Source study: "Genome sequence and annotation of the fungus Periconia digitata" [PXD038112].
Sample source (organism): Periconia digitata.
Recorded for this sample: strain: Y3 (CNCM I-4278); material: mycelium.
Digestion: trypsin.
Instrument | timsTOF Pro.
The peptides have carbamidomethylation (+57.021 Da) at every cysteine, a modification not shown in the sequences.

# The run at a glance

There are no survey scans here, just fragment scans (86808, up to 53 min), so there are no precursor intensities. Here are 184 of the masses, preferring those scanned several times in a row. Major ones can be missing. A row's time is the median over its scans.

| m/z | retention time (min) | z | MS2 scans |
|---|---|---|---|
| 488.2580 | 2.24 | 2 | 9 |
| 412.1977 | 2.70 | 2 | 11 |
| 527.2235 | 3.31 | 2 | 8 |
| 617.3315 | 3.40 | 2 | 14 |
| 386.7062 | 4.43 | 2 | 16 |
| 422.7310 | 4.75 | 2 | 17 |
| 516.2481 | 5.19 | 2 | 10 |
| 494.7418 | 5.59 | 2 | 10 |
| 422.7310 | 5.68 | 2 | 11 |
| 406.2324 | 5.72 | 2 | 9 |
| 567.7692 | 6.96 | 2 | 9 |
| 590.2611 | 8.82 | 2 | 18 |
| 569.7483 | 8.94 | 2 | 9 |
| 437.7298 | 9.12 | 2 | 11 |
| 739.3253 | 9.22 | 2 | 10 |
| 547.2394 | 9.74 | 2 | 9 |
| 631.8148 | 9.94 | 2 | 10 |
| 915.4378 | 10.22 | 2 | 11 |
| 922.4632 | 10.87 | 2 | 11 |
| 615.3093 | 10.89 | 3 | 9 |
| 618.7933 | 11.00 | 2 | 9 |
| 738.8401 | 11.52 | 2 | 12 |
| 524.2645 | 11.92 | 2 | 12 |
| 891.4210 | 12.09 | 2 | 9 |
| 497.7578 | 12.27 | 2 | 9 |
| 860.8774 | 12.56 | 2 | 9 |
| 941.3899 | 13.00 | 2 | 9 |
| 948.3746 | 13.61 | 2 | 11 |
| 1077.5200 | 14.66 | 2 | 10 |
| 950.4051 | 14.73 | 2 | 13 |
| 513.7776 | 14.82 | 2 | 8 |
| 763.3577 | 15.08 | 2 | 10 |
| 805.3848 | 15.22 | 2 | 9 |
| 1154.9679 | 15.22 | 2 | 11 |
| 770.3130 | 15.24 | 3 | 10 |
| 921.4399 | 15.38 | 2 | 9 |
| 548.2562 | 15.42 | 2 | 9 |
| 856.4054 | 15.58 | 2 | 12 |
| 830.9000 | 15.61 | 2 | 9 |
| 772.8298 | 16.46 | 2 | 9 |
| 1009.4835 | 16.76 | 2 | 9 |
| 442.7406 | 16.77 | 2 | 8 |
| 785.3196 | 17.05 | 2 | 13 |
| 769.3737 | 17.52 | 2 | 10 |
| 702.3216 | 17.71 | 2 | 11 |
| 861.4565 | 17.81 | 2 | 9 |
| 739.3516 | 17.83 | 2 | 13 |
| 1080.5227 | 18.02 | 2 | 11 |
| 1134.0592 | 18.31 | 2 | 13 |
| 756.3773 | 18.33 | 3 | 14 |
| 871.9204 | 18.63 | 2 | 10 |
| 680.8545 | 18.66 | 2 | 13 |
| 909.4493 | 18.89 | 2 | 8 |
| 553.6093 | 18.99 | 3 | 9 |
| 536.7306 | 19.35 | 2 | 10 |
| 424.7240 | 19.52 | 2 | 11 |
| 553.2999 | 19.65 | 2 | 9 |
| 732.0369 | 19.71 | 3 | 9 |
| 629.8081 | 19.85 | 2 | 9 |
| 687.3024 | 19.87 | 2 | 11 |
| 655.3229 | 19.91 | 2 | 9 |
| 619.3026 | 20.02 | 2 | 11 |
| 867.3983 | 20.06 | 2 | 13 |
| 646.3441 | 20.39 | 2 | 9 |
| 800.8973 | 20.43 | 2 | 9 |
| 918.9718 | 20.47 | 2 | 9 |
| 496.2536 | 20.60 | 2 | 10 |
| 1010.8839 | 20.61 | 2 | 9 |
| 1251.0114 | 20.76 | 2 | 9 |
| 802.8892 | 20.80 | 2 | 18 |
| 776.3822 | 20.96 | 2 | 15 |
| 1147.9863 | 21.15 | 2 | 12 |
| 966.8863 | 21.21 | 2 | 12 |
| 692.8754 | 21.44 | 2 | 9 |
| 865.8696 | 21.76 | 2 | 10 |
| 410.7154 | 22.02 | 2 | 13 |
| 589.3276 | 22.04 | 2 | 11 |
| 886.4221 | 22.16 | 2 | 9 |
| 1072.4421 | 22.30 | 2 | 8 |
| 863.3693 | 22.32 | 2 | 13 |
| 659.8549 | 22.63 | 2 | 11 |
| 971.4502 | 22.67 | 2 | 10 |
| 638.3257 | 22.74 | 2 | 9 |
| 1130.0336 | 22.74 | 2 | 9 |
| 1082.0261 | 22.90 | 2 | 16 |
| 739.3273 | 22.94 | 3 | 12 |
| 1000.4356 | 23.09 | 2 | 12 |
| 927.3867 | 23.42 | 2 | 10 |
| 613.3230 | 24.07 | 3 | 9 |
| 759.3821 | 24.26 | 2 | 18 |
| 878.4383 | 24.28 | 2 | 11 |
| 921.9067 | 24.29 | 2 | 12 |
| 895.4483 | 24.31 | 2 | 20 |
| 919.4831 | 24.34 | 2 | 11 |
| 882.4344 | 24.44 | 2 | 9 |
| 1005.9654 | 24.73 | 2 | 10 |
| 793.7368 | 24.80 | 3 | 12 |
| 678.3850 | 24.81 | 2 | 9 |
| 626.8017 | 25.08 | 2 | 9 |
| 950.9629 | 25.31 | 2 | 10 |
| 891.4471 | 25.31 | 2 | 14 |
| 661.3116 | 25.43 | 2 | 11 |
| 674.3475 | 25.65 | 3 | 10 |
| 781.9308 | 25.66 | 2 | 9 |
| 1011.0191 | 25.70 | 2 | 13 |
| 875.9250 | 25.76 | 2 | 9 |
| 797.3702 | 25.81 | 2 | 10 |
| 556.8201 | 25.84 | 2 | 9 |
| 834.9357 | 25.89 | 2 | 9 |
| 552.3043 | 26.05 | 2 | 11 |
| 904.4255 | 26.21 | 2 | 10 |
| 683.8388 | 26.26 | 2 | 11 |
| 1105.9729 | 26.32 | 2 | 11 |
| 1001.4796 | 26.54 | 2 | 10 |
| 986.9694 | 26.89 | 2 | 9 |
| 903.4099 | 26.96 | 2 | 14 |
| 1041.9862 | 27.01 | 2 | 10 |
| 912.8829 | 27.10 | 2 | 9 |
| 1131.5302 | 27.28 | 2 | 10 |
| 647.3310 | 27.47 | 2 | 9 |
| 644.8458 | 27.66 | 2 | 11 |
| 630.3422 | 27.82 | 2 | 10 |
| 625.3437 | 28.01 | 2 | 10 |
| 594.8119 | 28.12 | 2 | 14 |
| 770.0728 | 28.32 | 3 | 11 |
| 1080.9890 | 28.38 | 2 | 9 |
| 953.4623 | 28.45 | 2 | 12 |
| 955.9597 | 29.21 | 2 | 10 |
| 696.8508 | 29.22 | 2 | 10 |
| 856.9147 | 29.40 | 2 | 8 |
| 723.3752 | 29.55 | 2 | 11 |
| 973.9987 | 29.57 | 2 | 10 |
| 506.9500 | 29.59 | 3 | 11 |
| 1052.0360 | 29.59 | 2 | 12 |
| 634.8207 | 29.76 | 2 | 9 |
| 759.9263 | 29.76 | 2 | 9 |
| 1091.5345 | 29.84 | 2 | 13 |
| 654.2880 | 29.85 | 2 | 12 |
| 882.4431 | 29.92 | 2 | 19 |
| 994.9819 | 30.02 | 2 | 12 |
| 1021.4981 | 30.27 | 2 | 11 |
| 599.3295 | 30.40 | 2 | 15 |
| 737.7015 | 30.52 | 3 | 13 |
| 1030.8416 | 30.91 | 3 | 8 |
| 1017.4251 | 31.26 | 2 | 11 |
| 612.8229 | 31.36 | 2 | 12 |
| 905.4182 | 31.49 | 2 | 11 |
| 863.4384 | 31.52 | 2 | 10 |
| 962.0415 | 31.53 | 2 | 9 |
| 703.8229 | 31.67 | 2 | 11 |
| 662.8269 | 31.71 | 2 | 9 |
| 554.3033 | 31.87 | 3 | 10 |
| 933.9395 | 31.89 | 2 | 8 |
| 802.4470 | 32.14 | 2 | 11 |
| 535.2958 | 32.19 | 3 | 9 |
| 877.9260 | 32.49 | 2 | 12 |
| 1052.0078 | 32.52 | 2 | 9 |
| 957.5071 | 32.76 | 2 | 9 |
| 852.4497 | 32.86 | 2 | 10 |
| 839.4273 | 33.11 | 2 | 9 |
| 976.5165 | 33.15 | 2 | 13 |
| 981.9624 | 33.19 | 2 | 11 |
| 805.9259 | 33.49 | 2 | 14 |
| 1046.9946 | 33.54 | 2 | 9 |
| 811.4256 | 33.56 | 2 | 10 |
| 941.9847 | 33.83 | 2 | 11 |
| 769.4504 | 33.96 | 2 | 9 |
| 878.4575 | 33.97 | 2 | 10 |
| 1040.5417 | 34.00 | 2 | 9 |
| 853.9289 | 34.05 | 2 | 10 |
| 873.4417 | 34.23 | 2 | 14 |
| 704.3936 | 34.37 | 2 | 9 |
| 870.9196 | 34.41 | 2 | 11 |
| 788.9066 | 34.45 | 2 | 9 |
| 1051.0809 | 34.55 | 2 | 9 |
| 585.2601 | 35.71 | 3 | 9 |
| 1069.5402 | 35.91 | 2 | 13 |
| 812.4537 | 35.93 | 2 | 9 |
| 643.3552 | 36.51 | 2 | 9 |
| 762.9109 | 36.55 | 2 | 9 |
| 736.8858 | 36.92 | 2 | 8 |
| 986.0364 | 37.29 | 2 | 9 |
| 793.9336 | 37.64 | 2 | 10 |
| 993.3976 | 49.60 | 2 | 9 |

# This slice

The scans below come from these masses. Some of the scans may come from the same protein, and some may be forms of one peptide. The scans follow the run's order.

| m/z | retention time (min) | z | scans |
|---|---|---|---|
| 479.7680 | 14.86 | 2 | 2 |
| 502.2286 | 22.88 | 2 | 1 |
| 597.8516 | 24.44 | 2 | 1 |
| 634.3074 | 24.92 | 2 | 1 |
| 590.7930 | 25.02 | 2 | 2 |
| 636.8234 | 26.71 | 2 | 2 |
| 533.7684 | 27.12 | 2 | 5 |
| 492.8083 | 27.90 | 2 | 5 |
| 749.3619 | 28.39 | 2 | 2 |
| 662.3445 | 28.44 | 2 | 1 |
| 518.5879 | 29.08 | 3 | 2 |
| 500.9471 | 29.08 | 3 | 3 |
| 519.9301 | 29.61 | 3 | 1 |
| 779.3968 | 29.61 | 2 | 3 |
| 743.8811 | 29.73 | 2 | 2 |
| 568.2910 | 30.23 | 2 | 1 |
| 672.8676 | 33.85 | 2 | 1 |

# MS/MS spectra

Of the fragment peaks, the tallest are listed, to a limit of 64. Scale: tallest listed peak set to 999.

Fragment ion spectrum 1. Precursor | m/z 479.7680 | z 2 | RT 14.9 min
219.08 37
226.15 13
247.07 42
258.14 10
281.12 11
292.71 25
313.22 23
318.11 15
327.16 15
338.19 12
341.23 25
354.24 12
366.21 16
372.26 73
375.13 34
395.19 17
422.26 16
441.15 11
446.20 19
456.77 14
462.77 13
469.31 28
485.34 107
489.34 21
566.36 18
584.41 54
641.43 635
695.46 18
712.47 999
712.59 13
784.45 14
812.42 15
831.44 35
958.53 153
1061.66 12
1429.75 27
Peak annotations: 372.26: y3 | 485.34: y4 | 584.41: y5 | 292.71: y5²⁺ | 641.43: y6 | 712.47: y7 | 422.26: y8²⁺ | 247.07: b2 | 318.11: b3 | 375.13: b4 | 226.15: y2-H2O | 354.24: y3-H2O | 219.08: a2 | 958.53: precursor
Ranked matches:
#1 DMAGVLKPK (very high)
Source protein: Pyruvate carboxylase (PDIGIT_LOCUS14674, A0A9W4UVI6)

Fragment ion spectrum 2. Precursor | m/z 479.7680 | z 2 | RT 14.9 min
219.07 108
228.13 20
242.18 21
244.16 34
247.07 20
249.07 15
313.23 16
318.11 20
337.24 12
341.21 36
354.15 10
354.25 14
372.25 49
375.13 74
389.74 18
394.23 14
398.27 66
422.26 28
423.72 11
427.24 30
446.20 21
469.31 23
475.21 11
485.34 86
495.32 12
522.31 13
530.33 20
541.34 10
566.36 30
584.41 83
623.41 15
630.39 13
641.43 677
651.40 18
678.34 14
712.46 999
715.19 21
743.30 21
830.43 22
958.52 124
The same precursor as scan 1 and at about the same time. Shared peaks include scan 1's b3, b4, y3, y4, y5, y6, y7 and y8²⁺.
Peak annotations: 372.25: y3 | 485.34: y4 | 584.41: y5 | 641.43: y6 | 712.46: y7 | 422.26: y8²⁺ | 247.07: b2 | 318.11: b3 | 375.13: b4 | 354.25: y3-H2O | 219.07: a2 | 398.27: internal GVLK
Ranked matches:
#1 DMAGVLKPK (very high)
Source protein: Pyruvate carboxylase (PDIGIT_LOCUS14674, A0A9W4UVI6)

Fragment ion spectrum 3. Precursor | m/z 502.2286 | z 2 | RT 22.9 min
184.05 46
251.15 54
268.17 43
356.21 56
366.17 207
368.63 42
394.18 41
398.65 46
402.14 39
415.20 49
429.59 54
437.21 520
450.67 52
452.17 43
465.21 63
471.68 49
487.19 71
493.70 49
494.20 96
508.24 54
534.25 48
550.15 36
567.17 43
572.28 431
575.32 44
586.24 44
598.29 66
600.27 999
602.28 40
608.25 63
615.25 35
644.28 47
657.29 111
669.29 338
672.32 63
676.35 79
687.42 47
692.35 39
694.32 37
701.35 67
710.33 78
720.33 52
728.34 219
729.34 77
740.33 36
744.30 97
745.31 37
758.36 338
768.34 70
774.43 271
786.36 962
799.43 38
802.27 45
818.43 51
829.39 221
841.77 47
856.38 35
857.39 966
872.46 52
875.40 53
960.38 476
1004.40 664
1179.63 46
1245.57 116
Peak annotations: 251.15: b2 | 366.17: b3 | 437.21: b4 | 600.27: b5 | 786.36: b6 | 857.39: b7 | 768.34: b6-H2O | 572.28: a5 | 829.39: a7
Ranked matches:
#1 HLDAYWAQ (high)
Source protein: Pyruvate carboxylase (PDIGIT_LOCUS14674, A0A9W4UVI6)

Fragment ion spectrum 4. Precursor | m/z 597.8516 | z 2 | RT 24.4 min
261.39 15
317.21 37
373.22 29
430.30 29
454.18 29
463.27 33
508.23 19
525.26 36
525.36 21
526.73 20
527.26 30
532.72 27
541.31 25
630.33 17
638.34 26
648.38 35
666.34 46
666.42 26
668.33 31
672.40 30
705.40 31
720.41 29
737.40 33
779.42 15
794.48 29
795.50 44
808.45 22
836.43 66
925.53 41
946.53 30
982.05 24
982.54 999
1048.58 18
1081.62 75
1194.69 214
Peak annotations: 317.21: y3 | 430.30: y4 | 666.42: y6 | 794.48: y8 | 925.53: y9 | 463.27: y9²⁺ | 982.54: y10 | 1081.62: y11 | 541.31: y11²⁺ | 666.34: b7 | 1048.58: b11 | 638.34: a7
Ranked matches:
#1 IVGMGAHVLGIK (very high)
Source protein: Pyruvate carboxylase (PDIGIT_LOCUS14674, A0A9W4UVI6)

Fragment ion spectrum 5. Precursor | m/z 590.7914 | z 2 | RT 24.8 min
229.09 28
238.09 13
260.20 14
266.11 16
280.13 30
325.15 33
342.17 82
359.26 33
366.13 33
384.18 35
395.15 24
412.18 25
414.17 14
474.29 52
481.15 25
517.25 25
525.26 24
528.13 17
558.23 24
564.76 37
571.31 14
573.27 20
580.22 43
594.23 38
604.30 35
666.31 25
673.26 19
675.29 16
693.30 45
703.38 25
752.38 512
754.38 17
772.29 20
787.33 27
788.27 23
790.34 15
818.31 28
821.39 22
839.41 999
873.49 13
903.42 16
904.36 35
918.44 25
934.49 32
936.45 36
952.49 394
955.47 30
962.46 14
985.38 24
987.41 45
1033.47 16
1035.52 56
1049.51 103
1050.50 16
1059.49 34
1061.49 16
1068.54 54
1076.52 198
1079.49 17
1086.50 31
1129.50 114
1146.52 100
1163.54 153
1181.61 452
Peak annotations: 260.20: y2 | 359.26: y3 | 474.29: y4 | 752.38: y6 | 839.41: y7 | 952.49: y8 | 229.09: b2 | 342.17: b3 | 571.31: y5-H2O | 821.39: y7-H2O | 934.49: y8-H2O | 1049.51: y9-NH3 | 525.26: y9-NH3²⁺ | 325.15: b3-NH3 | 412.18: b4-NH3 | 904.36: b8-NH3 | 366.13: internal SYD | 481.15: internal SYDD
Ranked matches:
#1 NNLSYDDVLK (very high)
Source protein: Pyruvate carboxylase (PDIGIT_LOCUS14674, A0A9W4UVI6)

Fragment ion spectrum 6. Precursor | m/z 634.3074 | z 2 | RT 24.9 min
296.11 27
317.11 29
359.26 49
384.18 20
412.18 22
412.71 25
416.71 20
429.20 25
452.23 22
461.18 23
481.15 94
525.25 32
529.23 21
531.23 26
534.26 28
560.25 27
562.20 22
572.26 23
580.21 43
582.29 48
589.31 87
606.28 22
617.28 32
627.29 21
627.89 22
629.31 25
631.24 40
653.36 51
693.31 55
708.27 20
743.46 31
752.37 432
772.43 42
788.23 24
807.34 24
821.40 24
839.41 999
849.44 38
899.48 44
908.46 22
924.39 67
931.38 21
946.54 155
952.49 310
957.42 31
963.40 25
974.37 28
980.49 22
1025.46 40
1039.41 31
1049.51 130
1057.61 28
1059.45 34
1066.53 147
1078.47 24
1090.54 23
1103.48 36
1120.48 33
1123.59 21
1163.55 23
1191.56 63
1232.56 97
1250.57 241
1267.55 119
Compared with scan 5, the neutral mass is about 87.03 Da heavier. The peaks in common include scan 5's y6, y7 and y8. Shifted by that mass: scan 5's b3 to 429.20 (b4 here).
Peak annotations: 589.31: y5 | 752.37: y6 | 839.41: y7 | 952.49: y8 | 1066.53: y9 | 429.20: b4 | 821.40: y7-H2O | 1049.51: y9-NH3 | 525.25: y9-NH3²⁺ | 1163.55: y10-NH3 | 412.18: b4-NH3 | 1103.48: b10-H2O | 481.15: internal SYDD
Ranked matches:
#1 SNNLSYDDVLK (very high)
Source protein: Pyruvate carboxylase (PDIGIT_LOCUS14674, A0A9W4UVI6)

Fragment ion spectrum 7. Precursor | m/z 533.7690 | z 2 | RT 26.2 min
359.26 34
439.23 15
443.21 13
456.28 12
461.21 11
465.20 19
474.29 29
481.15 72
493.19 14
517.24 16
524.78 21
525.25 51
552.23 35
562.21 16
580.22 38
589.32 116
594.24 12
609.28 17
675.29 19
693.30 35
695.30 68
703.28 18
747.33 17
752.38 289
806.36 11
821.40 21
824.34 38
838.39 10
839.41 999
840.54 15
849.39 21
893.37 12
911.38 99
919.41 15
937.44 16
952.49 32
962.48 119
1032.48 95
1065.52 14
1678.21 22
Compared with scan 5, this peptide measures about 114.04 Da lighter. Recurring here: scan 5's y3, y4, y6, y7 and y8.
Peak annotations: 359.26: y3 | 474.29: y4 | 589.32: y5 | 752.38: y6 | 839.41: y7 | 952.49: y8 | 456.28: y4-H2O | 821.40: y7-H2O | 461.21: b4-NH3 | 525.25: precursor-NH3²⁺ | 443.21: internal DDVL | 481.15: internal SYDD | 493.19: internal YDDV
Ranked matches:
#1 NLSYDDVLK (very high)
Source protein: Pyruvate carboxylase (PDIGIT_LOCUS14674, A0A9W4UVI6)

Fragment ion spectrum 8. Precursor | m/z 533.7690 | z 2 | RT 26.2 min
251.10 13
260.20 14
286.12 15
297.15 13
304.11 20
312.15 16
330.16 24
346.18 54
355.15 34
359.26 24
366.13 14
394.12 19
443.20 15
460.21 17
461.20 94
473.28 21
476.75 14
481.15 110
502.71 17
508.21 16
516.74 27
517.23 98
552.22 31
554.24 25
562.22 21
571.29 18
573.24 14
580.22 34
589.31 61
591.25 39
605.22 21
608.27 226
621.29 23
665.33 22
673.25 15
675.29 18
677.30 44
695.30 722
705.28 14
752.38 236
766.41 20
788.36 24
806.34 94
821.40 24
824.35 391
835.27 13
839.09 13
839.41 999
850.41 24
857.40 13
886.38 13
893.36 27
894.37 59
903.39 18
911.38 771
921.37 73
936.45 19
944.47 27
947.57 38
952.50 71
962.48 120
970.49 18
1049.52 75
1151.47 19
The same precursor as scan 7 and at about the same time. Recurring here: scan 7's y3, y5, y6, y7 and y8.
Peak annotations: 260.20: y2 | 359.26: y3 | 589.31: y5 | 752.38: y6 | 839.41: y7 | 952.50: y8 | 476.75: y8²⁺ | 821.40: y7-H2O | 461.20: b4-NH3 | 366.13: internal SYD | 394.12: internal YDD | 481.15: internal SYDD
Ranked matches:
#1 NLSYDDVLK (very high)
Source protein: Pyruvate carboxylase (PDIGIT_LOCUS14674, A0A9W4UVI6)

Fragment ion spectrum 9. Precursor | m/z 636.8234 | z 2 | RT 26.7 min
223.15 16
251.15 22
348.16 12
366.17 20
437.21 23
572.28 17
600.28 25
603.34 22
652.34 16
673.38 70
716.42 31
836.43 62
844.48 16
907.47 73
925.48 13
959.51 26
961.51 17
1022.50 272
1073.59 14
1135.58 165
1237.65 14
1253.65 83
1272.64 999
Relative to scan 3, this peptide measures about 269.19 Da heavier. Recurring here: scan 3's b2, b3, b4 and b5.
Peak annotations: 673.38: y5 | 836.43: y6 | 907.47: y7 | 1022.50: y8 | 1135.58: y9 | 251.15: b2 | 366.17: b3 | 437.21: b4 | 600.28: b5 | 348.16: b3-H2O | 223.15: a2 | 572.28: a5 | 1272.64: precursor
Ranked matches:
#1 HLDAYWAQLR (very high)
Source protein: Pyruvate carboxylase (PDIGIT_LOCUS14674, A0A9W4UVI6)

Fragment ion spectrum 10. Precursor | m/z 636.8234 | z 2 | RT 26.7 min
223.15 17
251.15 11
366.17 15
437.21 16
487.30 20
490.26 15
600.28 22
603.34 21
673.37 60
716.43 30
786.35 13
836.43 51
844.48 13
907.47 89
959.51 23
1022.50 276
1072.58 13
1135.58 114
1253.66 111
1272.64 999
Same precursor as scan 9 and at about the same time. Recurring here: that scan's b3, b4, b5, y5, y6, y7, y8 and y9.
Peak annotations: 673.37: y5 | 836.43: y6 | 907.47: y7 | 1022.50: y8 | 1135.58: y9 | 251.15: b2 | 366.17: b3 | 437.21: b4 | 600.28: b5 | 786.35: b6 | 223.15: a2 | 1272.64: precursor
Ranked matches:
#1 HLDAYWAQLR (very high)
Source protein: Pyruvate carboxylase (PDIGIT_LOCUS14674, A0A9W4UVI6)

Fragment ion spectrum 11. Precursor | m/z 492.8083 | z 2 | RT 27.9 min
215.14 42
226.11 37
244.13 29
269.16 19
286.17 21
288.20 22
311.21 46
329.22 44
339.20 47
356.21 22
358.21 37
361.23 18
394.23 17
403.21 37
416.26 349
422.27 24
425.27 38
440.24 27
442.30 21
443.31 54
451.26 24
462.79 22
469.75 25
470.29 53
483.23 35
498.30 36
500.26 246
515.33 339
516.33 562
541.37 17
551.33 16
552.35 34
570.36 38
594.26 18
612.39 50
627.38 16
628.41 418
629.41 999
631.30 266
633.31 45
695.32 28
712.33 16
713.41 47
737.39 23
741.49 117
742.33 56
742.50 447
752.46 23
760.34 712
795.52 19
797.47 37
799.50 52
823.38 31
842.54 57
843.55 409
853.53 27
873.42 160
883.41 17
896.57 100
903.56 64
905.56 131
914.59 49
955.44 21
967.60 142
Peak annotations: 288.20: y2 | 416.26: y4 | 515.33: y5 | 628.41: y6 | 741.49: y7 | 842.54: y8 | 244.13: b3 | 470.29: b5 | 498.30: y5-NH3 | 226.11: b3-H2O | 339.20: b4-H2O | 442.30: a5 | 286.17: internal ATL
Ranked matches:
#1 AATLLVGAIR (very high)
Source protein: Pyruvate carboxylase (PDIGIT_LOCUS14674, A0A9W4UVI6)
Probably mixed in: LLEMPPMR/2 at m/z 493.76, with 356.21: b3 | 403.21: y3 | 500.26: y4 | 631.30: y5 | 760.34: y6 | 873.42: y7

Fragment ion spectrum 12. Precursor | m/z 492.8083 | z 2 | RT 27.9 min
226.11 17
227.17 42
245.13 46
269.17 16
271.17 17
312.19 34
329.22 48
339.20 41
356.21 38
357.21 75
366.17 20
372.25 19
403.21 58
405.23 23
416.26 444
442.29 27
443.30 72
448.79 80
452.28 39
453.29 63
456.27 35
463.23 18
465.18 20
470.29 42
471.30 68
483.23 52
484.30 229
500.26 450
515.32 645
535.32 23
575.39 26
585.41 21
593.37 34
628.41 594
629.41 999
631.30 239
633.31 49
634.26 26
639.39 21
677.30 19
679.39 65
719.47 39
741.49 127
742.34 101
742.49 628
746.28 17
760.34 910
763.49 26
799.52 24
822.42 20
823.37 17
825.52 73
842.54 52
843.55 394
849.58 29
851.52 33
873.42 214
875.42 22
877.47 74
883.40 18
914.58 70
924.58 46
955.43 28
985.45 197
The same precursor as scan 11 and at about the same time. Shared peaks include that scan's b5, y4, y5, y6, y7 and y8.
Peak annotations: 416.26: y4 | 515.32: y5 | 628.41: y6 | 741.49: y7 | 842.54: y8 | 470.29: b5 | 339.20: b4-H2O | 452.28: b5-H2O
Ranked matches:
#1 AATLLVGAIR (very high)
Source protein: Pyruvate carboxylase (PDIGIT_LOCUS14674, A0A9W4UVI6)
Probably mixed in: LLEMPPMR/2 at m/z 493.76, with 356.21: b3 | 403.21: y3 | 500.26: y4 | 631.30: y5 | 760.34: y6 | 873.42: y7

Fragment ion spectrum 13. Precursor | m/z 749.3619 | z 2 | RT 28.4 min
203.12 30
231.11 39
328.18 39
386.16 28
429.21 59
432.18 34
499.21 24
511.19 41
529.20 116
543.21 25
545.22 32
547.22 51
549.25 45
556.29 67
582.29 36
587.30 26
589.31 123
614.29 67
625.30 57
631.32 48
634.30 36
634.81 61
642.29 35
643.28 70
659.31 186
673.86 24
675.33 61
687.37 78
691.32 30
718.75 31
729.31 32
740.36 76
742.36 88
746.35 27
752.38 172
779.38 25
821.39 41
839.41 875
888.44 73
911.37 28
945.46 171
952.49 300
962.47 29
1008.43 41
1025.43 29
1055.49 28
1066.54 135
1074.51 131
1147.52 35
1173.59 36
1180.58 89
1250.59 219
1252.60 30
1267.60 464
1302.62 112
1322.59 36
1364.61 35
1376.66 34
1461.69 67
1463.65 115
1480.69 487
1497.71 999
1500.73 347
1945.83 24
Against scan 6, this peptide measures about 230.11 Da heavier. Recurring here: that scan's y5, y6, y7, y8 and y9. Shifted by that mass: that scan's b4 to 659.31 (b6 here).
Peak annotations: 589.31: y5 | 752.38: y6 | 839.41: y7 | 952.49: y8 | 1066.54: y9 | 1180.58: y10 | 1267.60: y11 | 634.30: y11²⁺ | 231.11: b2 | 432.18: b4 | 659.31: b6 | 746.35: b7 | 821.39: y7-H2O | 582.29: y10-NH3²⁺ | 1250.59: y11-NH3 | 625.30: y11-H2O²⁺ | 675.33: y12-NH3²⁺ | 529.20: b5-NH3 | 642.29: b6-NH3 | 729.31: b7-NH3 | 203.12: a2 | 631.32: a6 | 740.36: precursor-H2O²⁺ | 1497.71: precursor | 328.18: internal DVL
Ranked matches:
#1 MVSNNLSYDDVLK (very high)
Source protein: Pyruvate carboxylase (PDIGIT_LOCUS14674, A0A9W4UVI6)

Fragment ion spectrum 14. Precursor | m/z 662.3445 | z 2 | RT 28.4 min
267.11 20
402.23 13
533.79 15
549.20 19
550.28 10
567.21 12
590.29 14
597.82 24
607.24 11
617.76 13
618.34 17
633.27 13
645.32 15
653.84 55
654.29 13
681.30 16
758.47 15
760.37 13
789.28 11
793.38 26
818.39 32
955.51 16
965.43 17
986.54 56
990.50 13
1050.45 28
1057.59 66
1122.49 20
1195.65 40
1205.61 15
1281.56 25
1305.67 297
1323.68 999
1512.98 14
Peak annotations: 986.54: y9 | 1057.59: y10 | 597.82: y11²⁺ | 267.11: b2 | 567.21: b5 | 793.38: b7 | 965.43: b9 | 549.20: b5-H2O | 653.84: precursor-NH3²⁺ | 1323.68: precursor
Ranked matches:
#1 EHANDLLGDIVK (high)
Source protein: Pyruvate carboxylase (PDIGIT_LOCUS14674, A0A9W4UVI6)

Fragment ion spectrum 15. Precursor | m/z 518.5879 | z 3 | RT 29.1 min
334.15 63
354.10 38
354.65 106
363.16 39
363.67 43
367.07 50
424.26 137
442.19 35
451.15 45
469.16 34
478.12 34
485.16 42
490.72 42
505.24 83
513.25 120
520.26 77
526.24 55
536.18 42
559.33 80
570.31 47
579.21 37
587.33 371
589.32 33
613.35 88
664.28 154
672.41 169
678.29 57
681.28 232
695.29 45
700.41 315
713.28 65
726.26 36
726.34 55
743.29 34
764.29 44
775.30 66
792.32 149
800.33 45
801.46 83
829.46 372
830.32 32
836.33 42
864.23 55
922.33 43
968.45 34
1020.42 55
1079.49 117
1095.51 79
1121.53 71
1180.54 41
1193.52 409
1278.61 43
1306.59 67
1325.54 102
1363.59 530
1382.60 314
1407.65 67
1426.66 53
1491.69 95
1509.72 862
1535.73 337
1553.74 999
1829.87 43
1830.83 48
Peak annotations: none
Ranked matches: unidentified

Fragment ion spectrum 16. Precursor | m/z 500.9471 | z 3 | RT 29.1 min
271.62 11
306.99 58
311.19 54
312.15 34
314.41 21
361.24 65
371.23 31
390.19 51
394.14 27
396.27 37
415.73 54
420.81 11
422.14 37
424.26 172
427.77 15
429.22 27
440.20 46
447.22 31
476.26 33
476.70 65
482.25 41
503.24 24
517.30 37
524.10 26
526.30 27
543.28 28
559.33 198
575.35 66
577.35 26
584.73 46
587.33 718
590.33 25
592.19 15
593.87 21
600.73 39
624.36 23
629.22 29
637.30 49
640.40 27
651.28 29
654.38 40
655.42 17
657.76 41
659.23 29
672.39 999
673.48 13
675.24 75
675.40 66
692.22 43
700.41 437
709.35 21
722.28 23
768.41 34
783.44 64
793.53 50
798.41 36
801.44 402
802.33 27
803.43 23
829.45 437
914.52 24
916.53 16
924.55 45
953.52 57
Peak annotations: 361.24: y3 | 575.35: y5 | 672.39: y6 | 801.44: y7 | 914.52: y8 | 624.36: y11²⁺ | 424.26: b4 | 587.33: b5 | 700.41: b6 | 829.45: b7 | 654.38: y6-H2O | 783.44: y7-H2O | 396.27: a4 | 312.15: internal PVD | 503.24: internal YLEP
Ranked matches:
#1 RPGLYLEPVDLTK (very high)
Source protein: Pyruvate carboxylase (PDIGIT_LOCUS14674, A0A9W4UVI6)

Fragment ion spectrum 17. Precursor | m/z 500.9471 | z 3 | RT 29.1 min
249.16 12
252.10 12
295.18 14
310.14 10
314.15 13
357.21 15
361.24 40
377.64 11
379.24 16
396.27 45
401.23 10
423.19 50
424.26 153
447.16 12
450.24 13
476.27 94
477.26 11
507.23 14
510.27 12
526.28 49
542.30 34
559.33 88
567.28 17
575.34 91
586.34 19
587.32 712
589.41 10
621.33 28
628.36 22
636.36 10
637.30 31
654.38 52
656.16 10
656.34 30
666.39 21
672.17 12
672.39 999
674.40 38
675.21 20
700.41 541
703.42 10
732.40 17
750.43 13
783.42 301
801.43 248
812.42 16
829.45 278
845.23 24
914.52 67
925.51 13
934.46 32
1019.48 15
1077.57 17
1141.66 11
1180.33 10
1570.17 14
The same precursor as scan 16 and at about the same time. The peaks in common include that scan's b5, b6, b7, y3, y5, y6, y7 and y8.
Peak annotations: 361.24: y3 | 476.27: y4 | 575.34: y5 | 672.39: y6 | 801.43: y7 | 914.52: y8 | 1077.57: y9 | 424.26: b4 | 587.32: b5 | 700.41: b6 | 829.45: b7 | 654.38: y6-H2O | 783.42: y7-H2O | 812.42: b7-NH3 | 396.27: a4 | 559.33: a5 | 526.28: internal PVDLT
Ranked matches:
#1 RPGLYLEPVDLTK (very high)
Source protein: Pyruvate carboxylase (PDIGIT_LOCUS14674, A0A9W4UVI6)

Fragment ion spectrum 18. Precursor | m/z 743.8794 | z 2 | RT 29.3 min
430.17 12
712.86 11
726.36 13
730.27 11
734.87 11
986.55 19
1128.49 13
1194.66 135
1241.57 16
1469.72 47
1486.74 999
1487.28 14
Compared with scan 14, the neutral mass is about 163.07 Da heavier. Shared peaks include that scan's y9. Moved by the same mass: that scan's b2 to 430.17 (b3 here), b5 to 730.27 (b6 here), b9 to 1128.49 (b10 here).
Peak annotations: 986.55: y9 | 1194.66: y11 | 430.17: b3 | 730.27: b6 | 1128.49: b10 | 1241.57: b11 | 734.87: precursor-H2O²⁺ | 1486.74: precursor
Ranked matches:
#1 YEHANDLLGDIVK (very high)
Source protein: Pyruvate carboxylase (PDIGIT_LOCUS14674, A0A9W4UVI6)

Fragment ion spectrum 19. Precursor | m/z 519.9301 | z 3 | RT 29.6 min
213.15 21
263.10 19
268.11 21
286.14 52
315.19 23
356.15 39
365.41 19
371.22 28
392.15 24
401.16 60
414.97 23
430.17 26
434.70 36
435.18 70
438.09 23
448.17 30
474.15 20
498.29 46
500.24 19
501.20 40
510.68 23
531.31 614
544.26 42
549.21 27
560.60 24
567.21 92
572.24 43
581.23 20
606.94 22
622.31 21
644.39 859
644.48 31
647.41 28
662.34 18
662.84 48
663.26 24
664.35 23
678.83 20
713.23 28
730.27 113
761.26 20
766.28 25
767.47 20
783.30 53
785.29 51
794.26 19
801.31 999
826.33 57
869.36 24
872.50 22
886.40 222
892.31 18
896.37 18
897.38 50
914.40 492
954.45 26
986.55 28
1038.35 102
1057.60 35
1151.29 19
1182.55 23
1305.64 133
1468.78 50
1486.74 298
Relative to scan 14, this peptide measures about 234.09 Da heavier. The peaks in common include scan 14's y9 and y10. Shifted by that mass: scan 14's b2 to 501.20 (b4 here), b5 to 801.31 (b7 here).
Peak annotations: 531.31: y5 | 644.39: y6 | 872.50: y8 | 986.55: y9 | 1057.60: y10 | 662.34: y12²⁺ | 1486.74: y13 | 501.20: b4 | 572.24: b5 | 801.31: b7 | 401.16: b7²⁺ | 914.40: b8 | 783.30: b7-H2O | 392.15: b7-H2O²⁺ | 896.37: b8-H2O | 897.38: b8-NH3 | 886.40: a8 | 430.17: internal YEH
Ranked matches:
#1 AYEHANDLLGDIVK (very high)
Source protein: Pyruvate carboxylase (PDIGIT_LOCUS14674, A0A9W4UVI6)

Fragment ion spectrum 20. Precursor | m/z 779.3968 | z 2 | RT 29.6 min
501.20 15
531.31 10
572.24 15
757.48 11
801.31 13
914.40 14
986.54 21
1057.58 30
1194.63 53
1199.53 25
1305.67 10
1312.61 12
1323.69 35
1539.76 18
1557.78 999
The same neutral mass as scan 19, in a different charge state and at about the same time. Recurring here: that scan's b4, b5, b7, b8, y5, y9 and y10.
Peak annotations: 531.31: y5 | 757.48: y7 | 986.54: y9 | 1057.58: y10 | 1194.63: y11 | 1323.69: y12 | 501.20: b4 | 572.24: b5 | 801.31: b7 | 914.40: b8 | 1199.53: b11 | 1312.61: b12 | 1305.67: y12-H2O | 1557.78: precursor
Ranked matches:
#1 AYEHANDLLGDIVK (very high)
Source protein: Pyruvate carboxylase (PDIGIT_LOCUS14674, A0A9W4UVI6)

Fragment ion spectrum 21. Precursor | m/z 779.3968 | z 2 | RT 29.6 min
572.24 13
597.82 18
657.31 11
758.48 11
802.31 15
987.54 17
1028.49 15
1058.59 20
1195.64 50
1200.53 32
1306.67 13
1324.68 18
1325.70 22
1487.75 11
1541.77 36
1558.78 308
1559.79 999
Peak annotations: 597.82: y11²⁺ | 572.24: b5 | 1306.67: y12-NH3
Ranked matches:
#1 AYEHANDLLGDIVK (low)
Source protein: Pyruvate carboxylase (PDIGIT_LOCUS14674, A0A9W4UVI6), if the peptide is right

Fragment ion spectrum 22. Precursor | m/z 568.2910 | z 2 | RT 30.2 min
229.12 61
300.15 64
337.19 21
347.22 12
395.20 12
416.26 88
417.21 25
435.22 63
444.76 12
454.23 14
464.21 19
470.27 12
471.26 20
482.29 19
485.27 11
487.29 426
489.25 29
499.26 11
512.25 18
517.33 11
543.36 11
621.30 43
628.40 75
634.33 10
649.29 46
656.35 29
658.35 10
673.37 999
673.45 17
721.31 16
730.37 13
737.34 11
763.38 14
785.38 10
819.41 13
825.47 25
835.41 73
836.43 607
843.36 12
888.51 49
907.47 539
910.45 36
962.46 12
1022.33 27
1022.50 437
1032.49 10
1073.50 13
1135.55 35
Against scan 9, this peptide measures about 137.06 Da lighter. Shared peaks include scan 9's y5, y6, y7 and y8. Moved by the same mass: scan 9's b3 to 229.12 (b2 here), b4 to 300.15 (b3 here).
Peak annotations: 416.26: y3 | 487.29: y4 | 673.37: y5 | 337.19: y5²⁺ | 836.43: y6 | 907.47: y7 | 454.23: y7²⁺ | 1022.50: y8 | 229.12: b2 | 300.15: b3 | 649.29: b5 | 470.27: y4-NH3 | 656.35: y5-NH3 | 819.41: y6-NH3 | 621.30: a5
Ranked matches:
#1 LDAYWAQLR (high)
#2 IDAYWAQLR (very low)
Leucine and isoleucine cannot be told apart here.
Source protein: Pyruvate carboxylase (PDIGIT_LOCUS14674, A0A9W4UVI6)

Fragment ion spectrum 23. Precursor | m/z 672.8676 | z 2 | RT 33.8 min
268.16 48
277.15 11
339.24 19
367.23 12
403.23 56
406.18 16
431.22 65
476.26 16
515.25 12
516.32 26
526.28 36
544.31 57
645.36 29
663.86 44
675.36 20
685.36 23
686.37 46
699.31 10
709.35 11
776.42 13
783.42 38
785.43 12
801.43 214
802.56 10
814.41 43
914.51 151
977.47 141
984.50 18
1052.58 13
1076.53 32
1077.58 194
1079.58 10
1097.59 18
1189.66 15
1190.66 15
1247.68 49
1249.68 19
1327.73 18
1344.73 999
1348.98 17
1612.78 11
Compared with scan 16, this peptide measures about 156.10 Da lighter. Shared peaks include that scan's y7 and y8. Moved by the same mass: that scan's b4 to 268.16 (b3 here), b5 to 431.22 (b4 here), b6 to 544.31 (b5 here).
Peak annotations: 476.26: y4 | 801.43: y7 | 914.51: y8 | 1077.58: y9 | 1190.66: y10 | 1247.68: y11 | 268.16: b3 | 431.22: b4 | 544.31: b5 | 984.50: b9 | 1097.59: b10 | 783.42: y7-H2O | 1079.58: b10-H2O | 403.23: a4 | 516.32: a5 | 663.86: precursor-H2O²⁺ | 1344.73: precursor | 526.28: internal PVDLT
Ranked matches:
#1 PGLYLEPVDLTK (very high)
Source protein: Pyruvate carboxylase (PDIGIT_LOCUS14674, A0A9W4UVI6)

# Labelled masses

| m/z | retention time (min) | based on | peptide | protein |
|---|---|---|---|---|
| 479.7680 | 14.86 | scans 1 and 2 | DMAGVLKPK | Pyruvate carboxylase (A0A9W4UVI6) |
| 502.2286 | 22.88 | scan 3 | HLDAYWAQ | Pyruvate carboxylase (A0A9W4UVI6) |
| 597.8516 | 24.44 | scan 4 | IVGMGAHVLGIK | Pyruvate carboxylase (A0A9W4UVI6) |
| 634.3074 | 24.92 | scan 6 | SNNLSYDDVLK | Pyruvate carboxylase (A0A9W4UVI6) |
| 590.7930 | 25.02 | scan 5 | NNLSYDDVLK | Pyruvate carboxylase (A0A9W4UVI6) |
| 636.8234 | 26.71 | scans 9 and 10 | HLDAYWAQLR | Pyruvate carboxylase (A0A9W4UVI6) |
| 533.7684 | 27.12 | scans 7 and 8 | NLSYDDVLK | Pyruvate carboxylase (A0A9W4UVI6) |
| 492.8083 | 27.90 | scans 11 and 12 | AATLLVGAIR | Pyruvate carboxylase (A0A9W4UVI6) |
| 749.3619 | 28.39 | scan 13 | MVSNNLSYDDVLK | Pyruvate carboxylase (A0A9W4UVI6) |
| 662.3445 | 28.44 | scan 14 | EHANDLLGDIVK | Pyruvate carboxylase (A0A9W4UVI6) |
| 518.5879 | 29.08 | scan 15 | unknown | - |
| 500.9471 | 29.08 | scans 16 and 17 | RPGLYLEPVDLTK | Pyruvate carboxylase (A0A9W4UVI6) |
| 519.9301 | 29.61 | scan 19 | AYEHANDLLGDIVK | Pyruvate carboxylase (A0A9W4UVI6) |
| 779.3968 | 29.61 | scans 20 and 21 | AYEHANDLLGDIVK | Pyruvate carboxylase (A0A9W4UVI6) |
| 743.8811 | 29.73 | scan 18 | YEHANDLLGDIVK | Pyruvate carboxylase (A0A9W4UVI6) |
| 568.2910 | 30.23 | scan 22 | LDAYWAQLR | Pyruvate carboxylase (A0A9W4UVI6) |
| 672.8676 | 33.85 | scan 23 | PGLYLEPVDLTK | Pyruvate carboxylase (A0A9W4UVI6) |

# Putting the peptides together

- Scans 1, 2, 3, 4, 5, 6, 7, 8, 9, 10, 11, 12, 13, 14, 16, 17, 18, 19, 20, 22 and 23: 15 peptides of Pyruvate carboxylase (PDIGIT_LOCUS14674, A0A9W4UVI6). These scans cover residues 751-781, 854-863, 912-925, 940-952 and 996-1008 of its 1198 residues. Scan 21 may belong here too.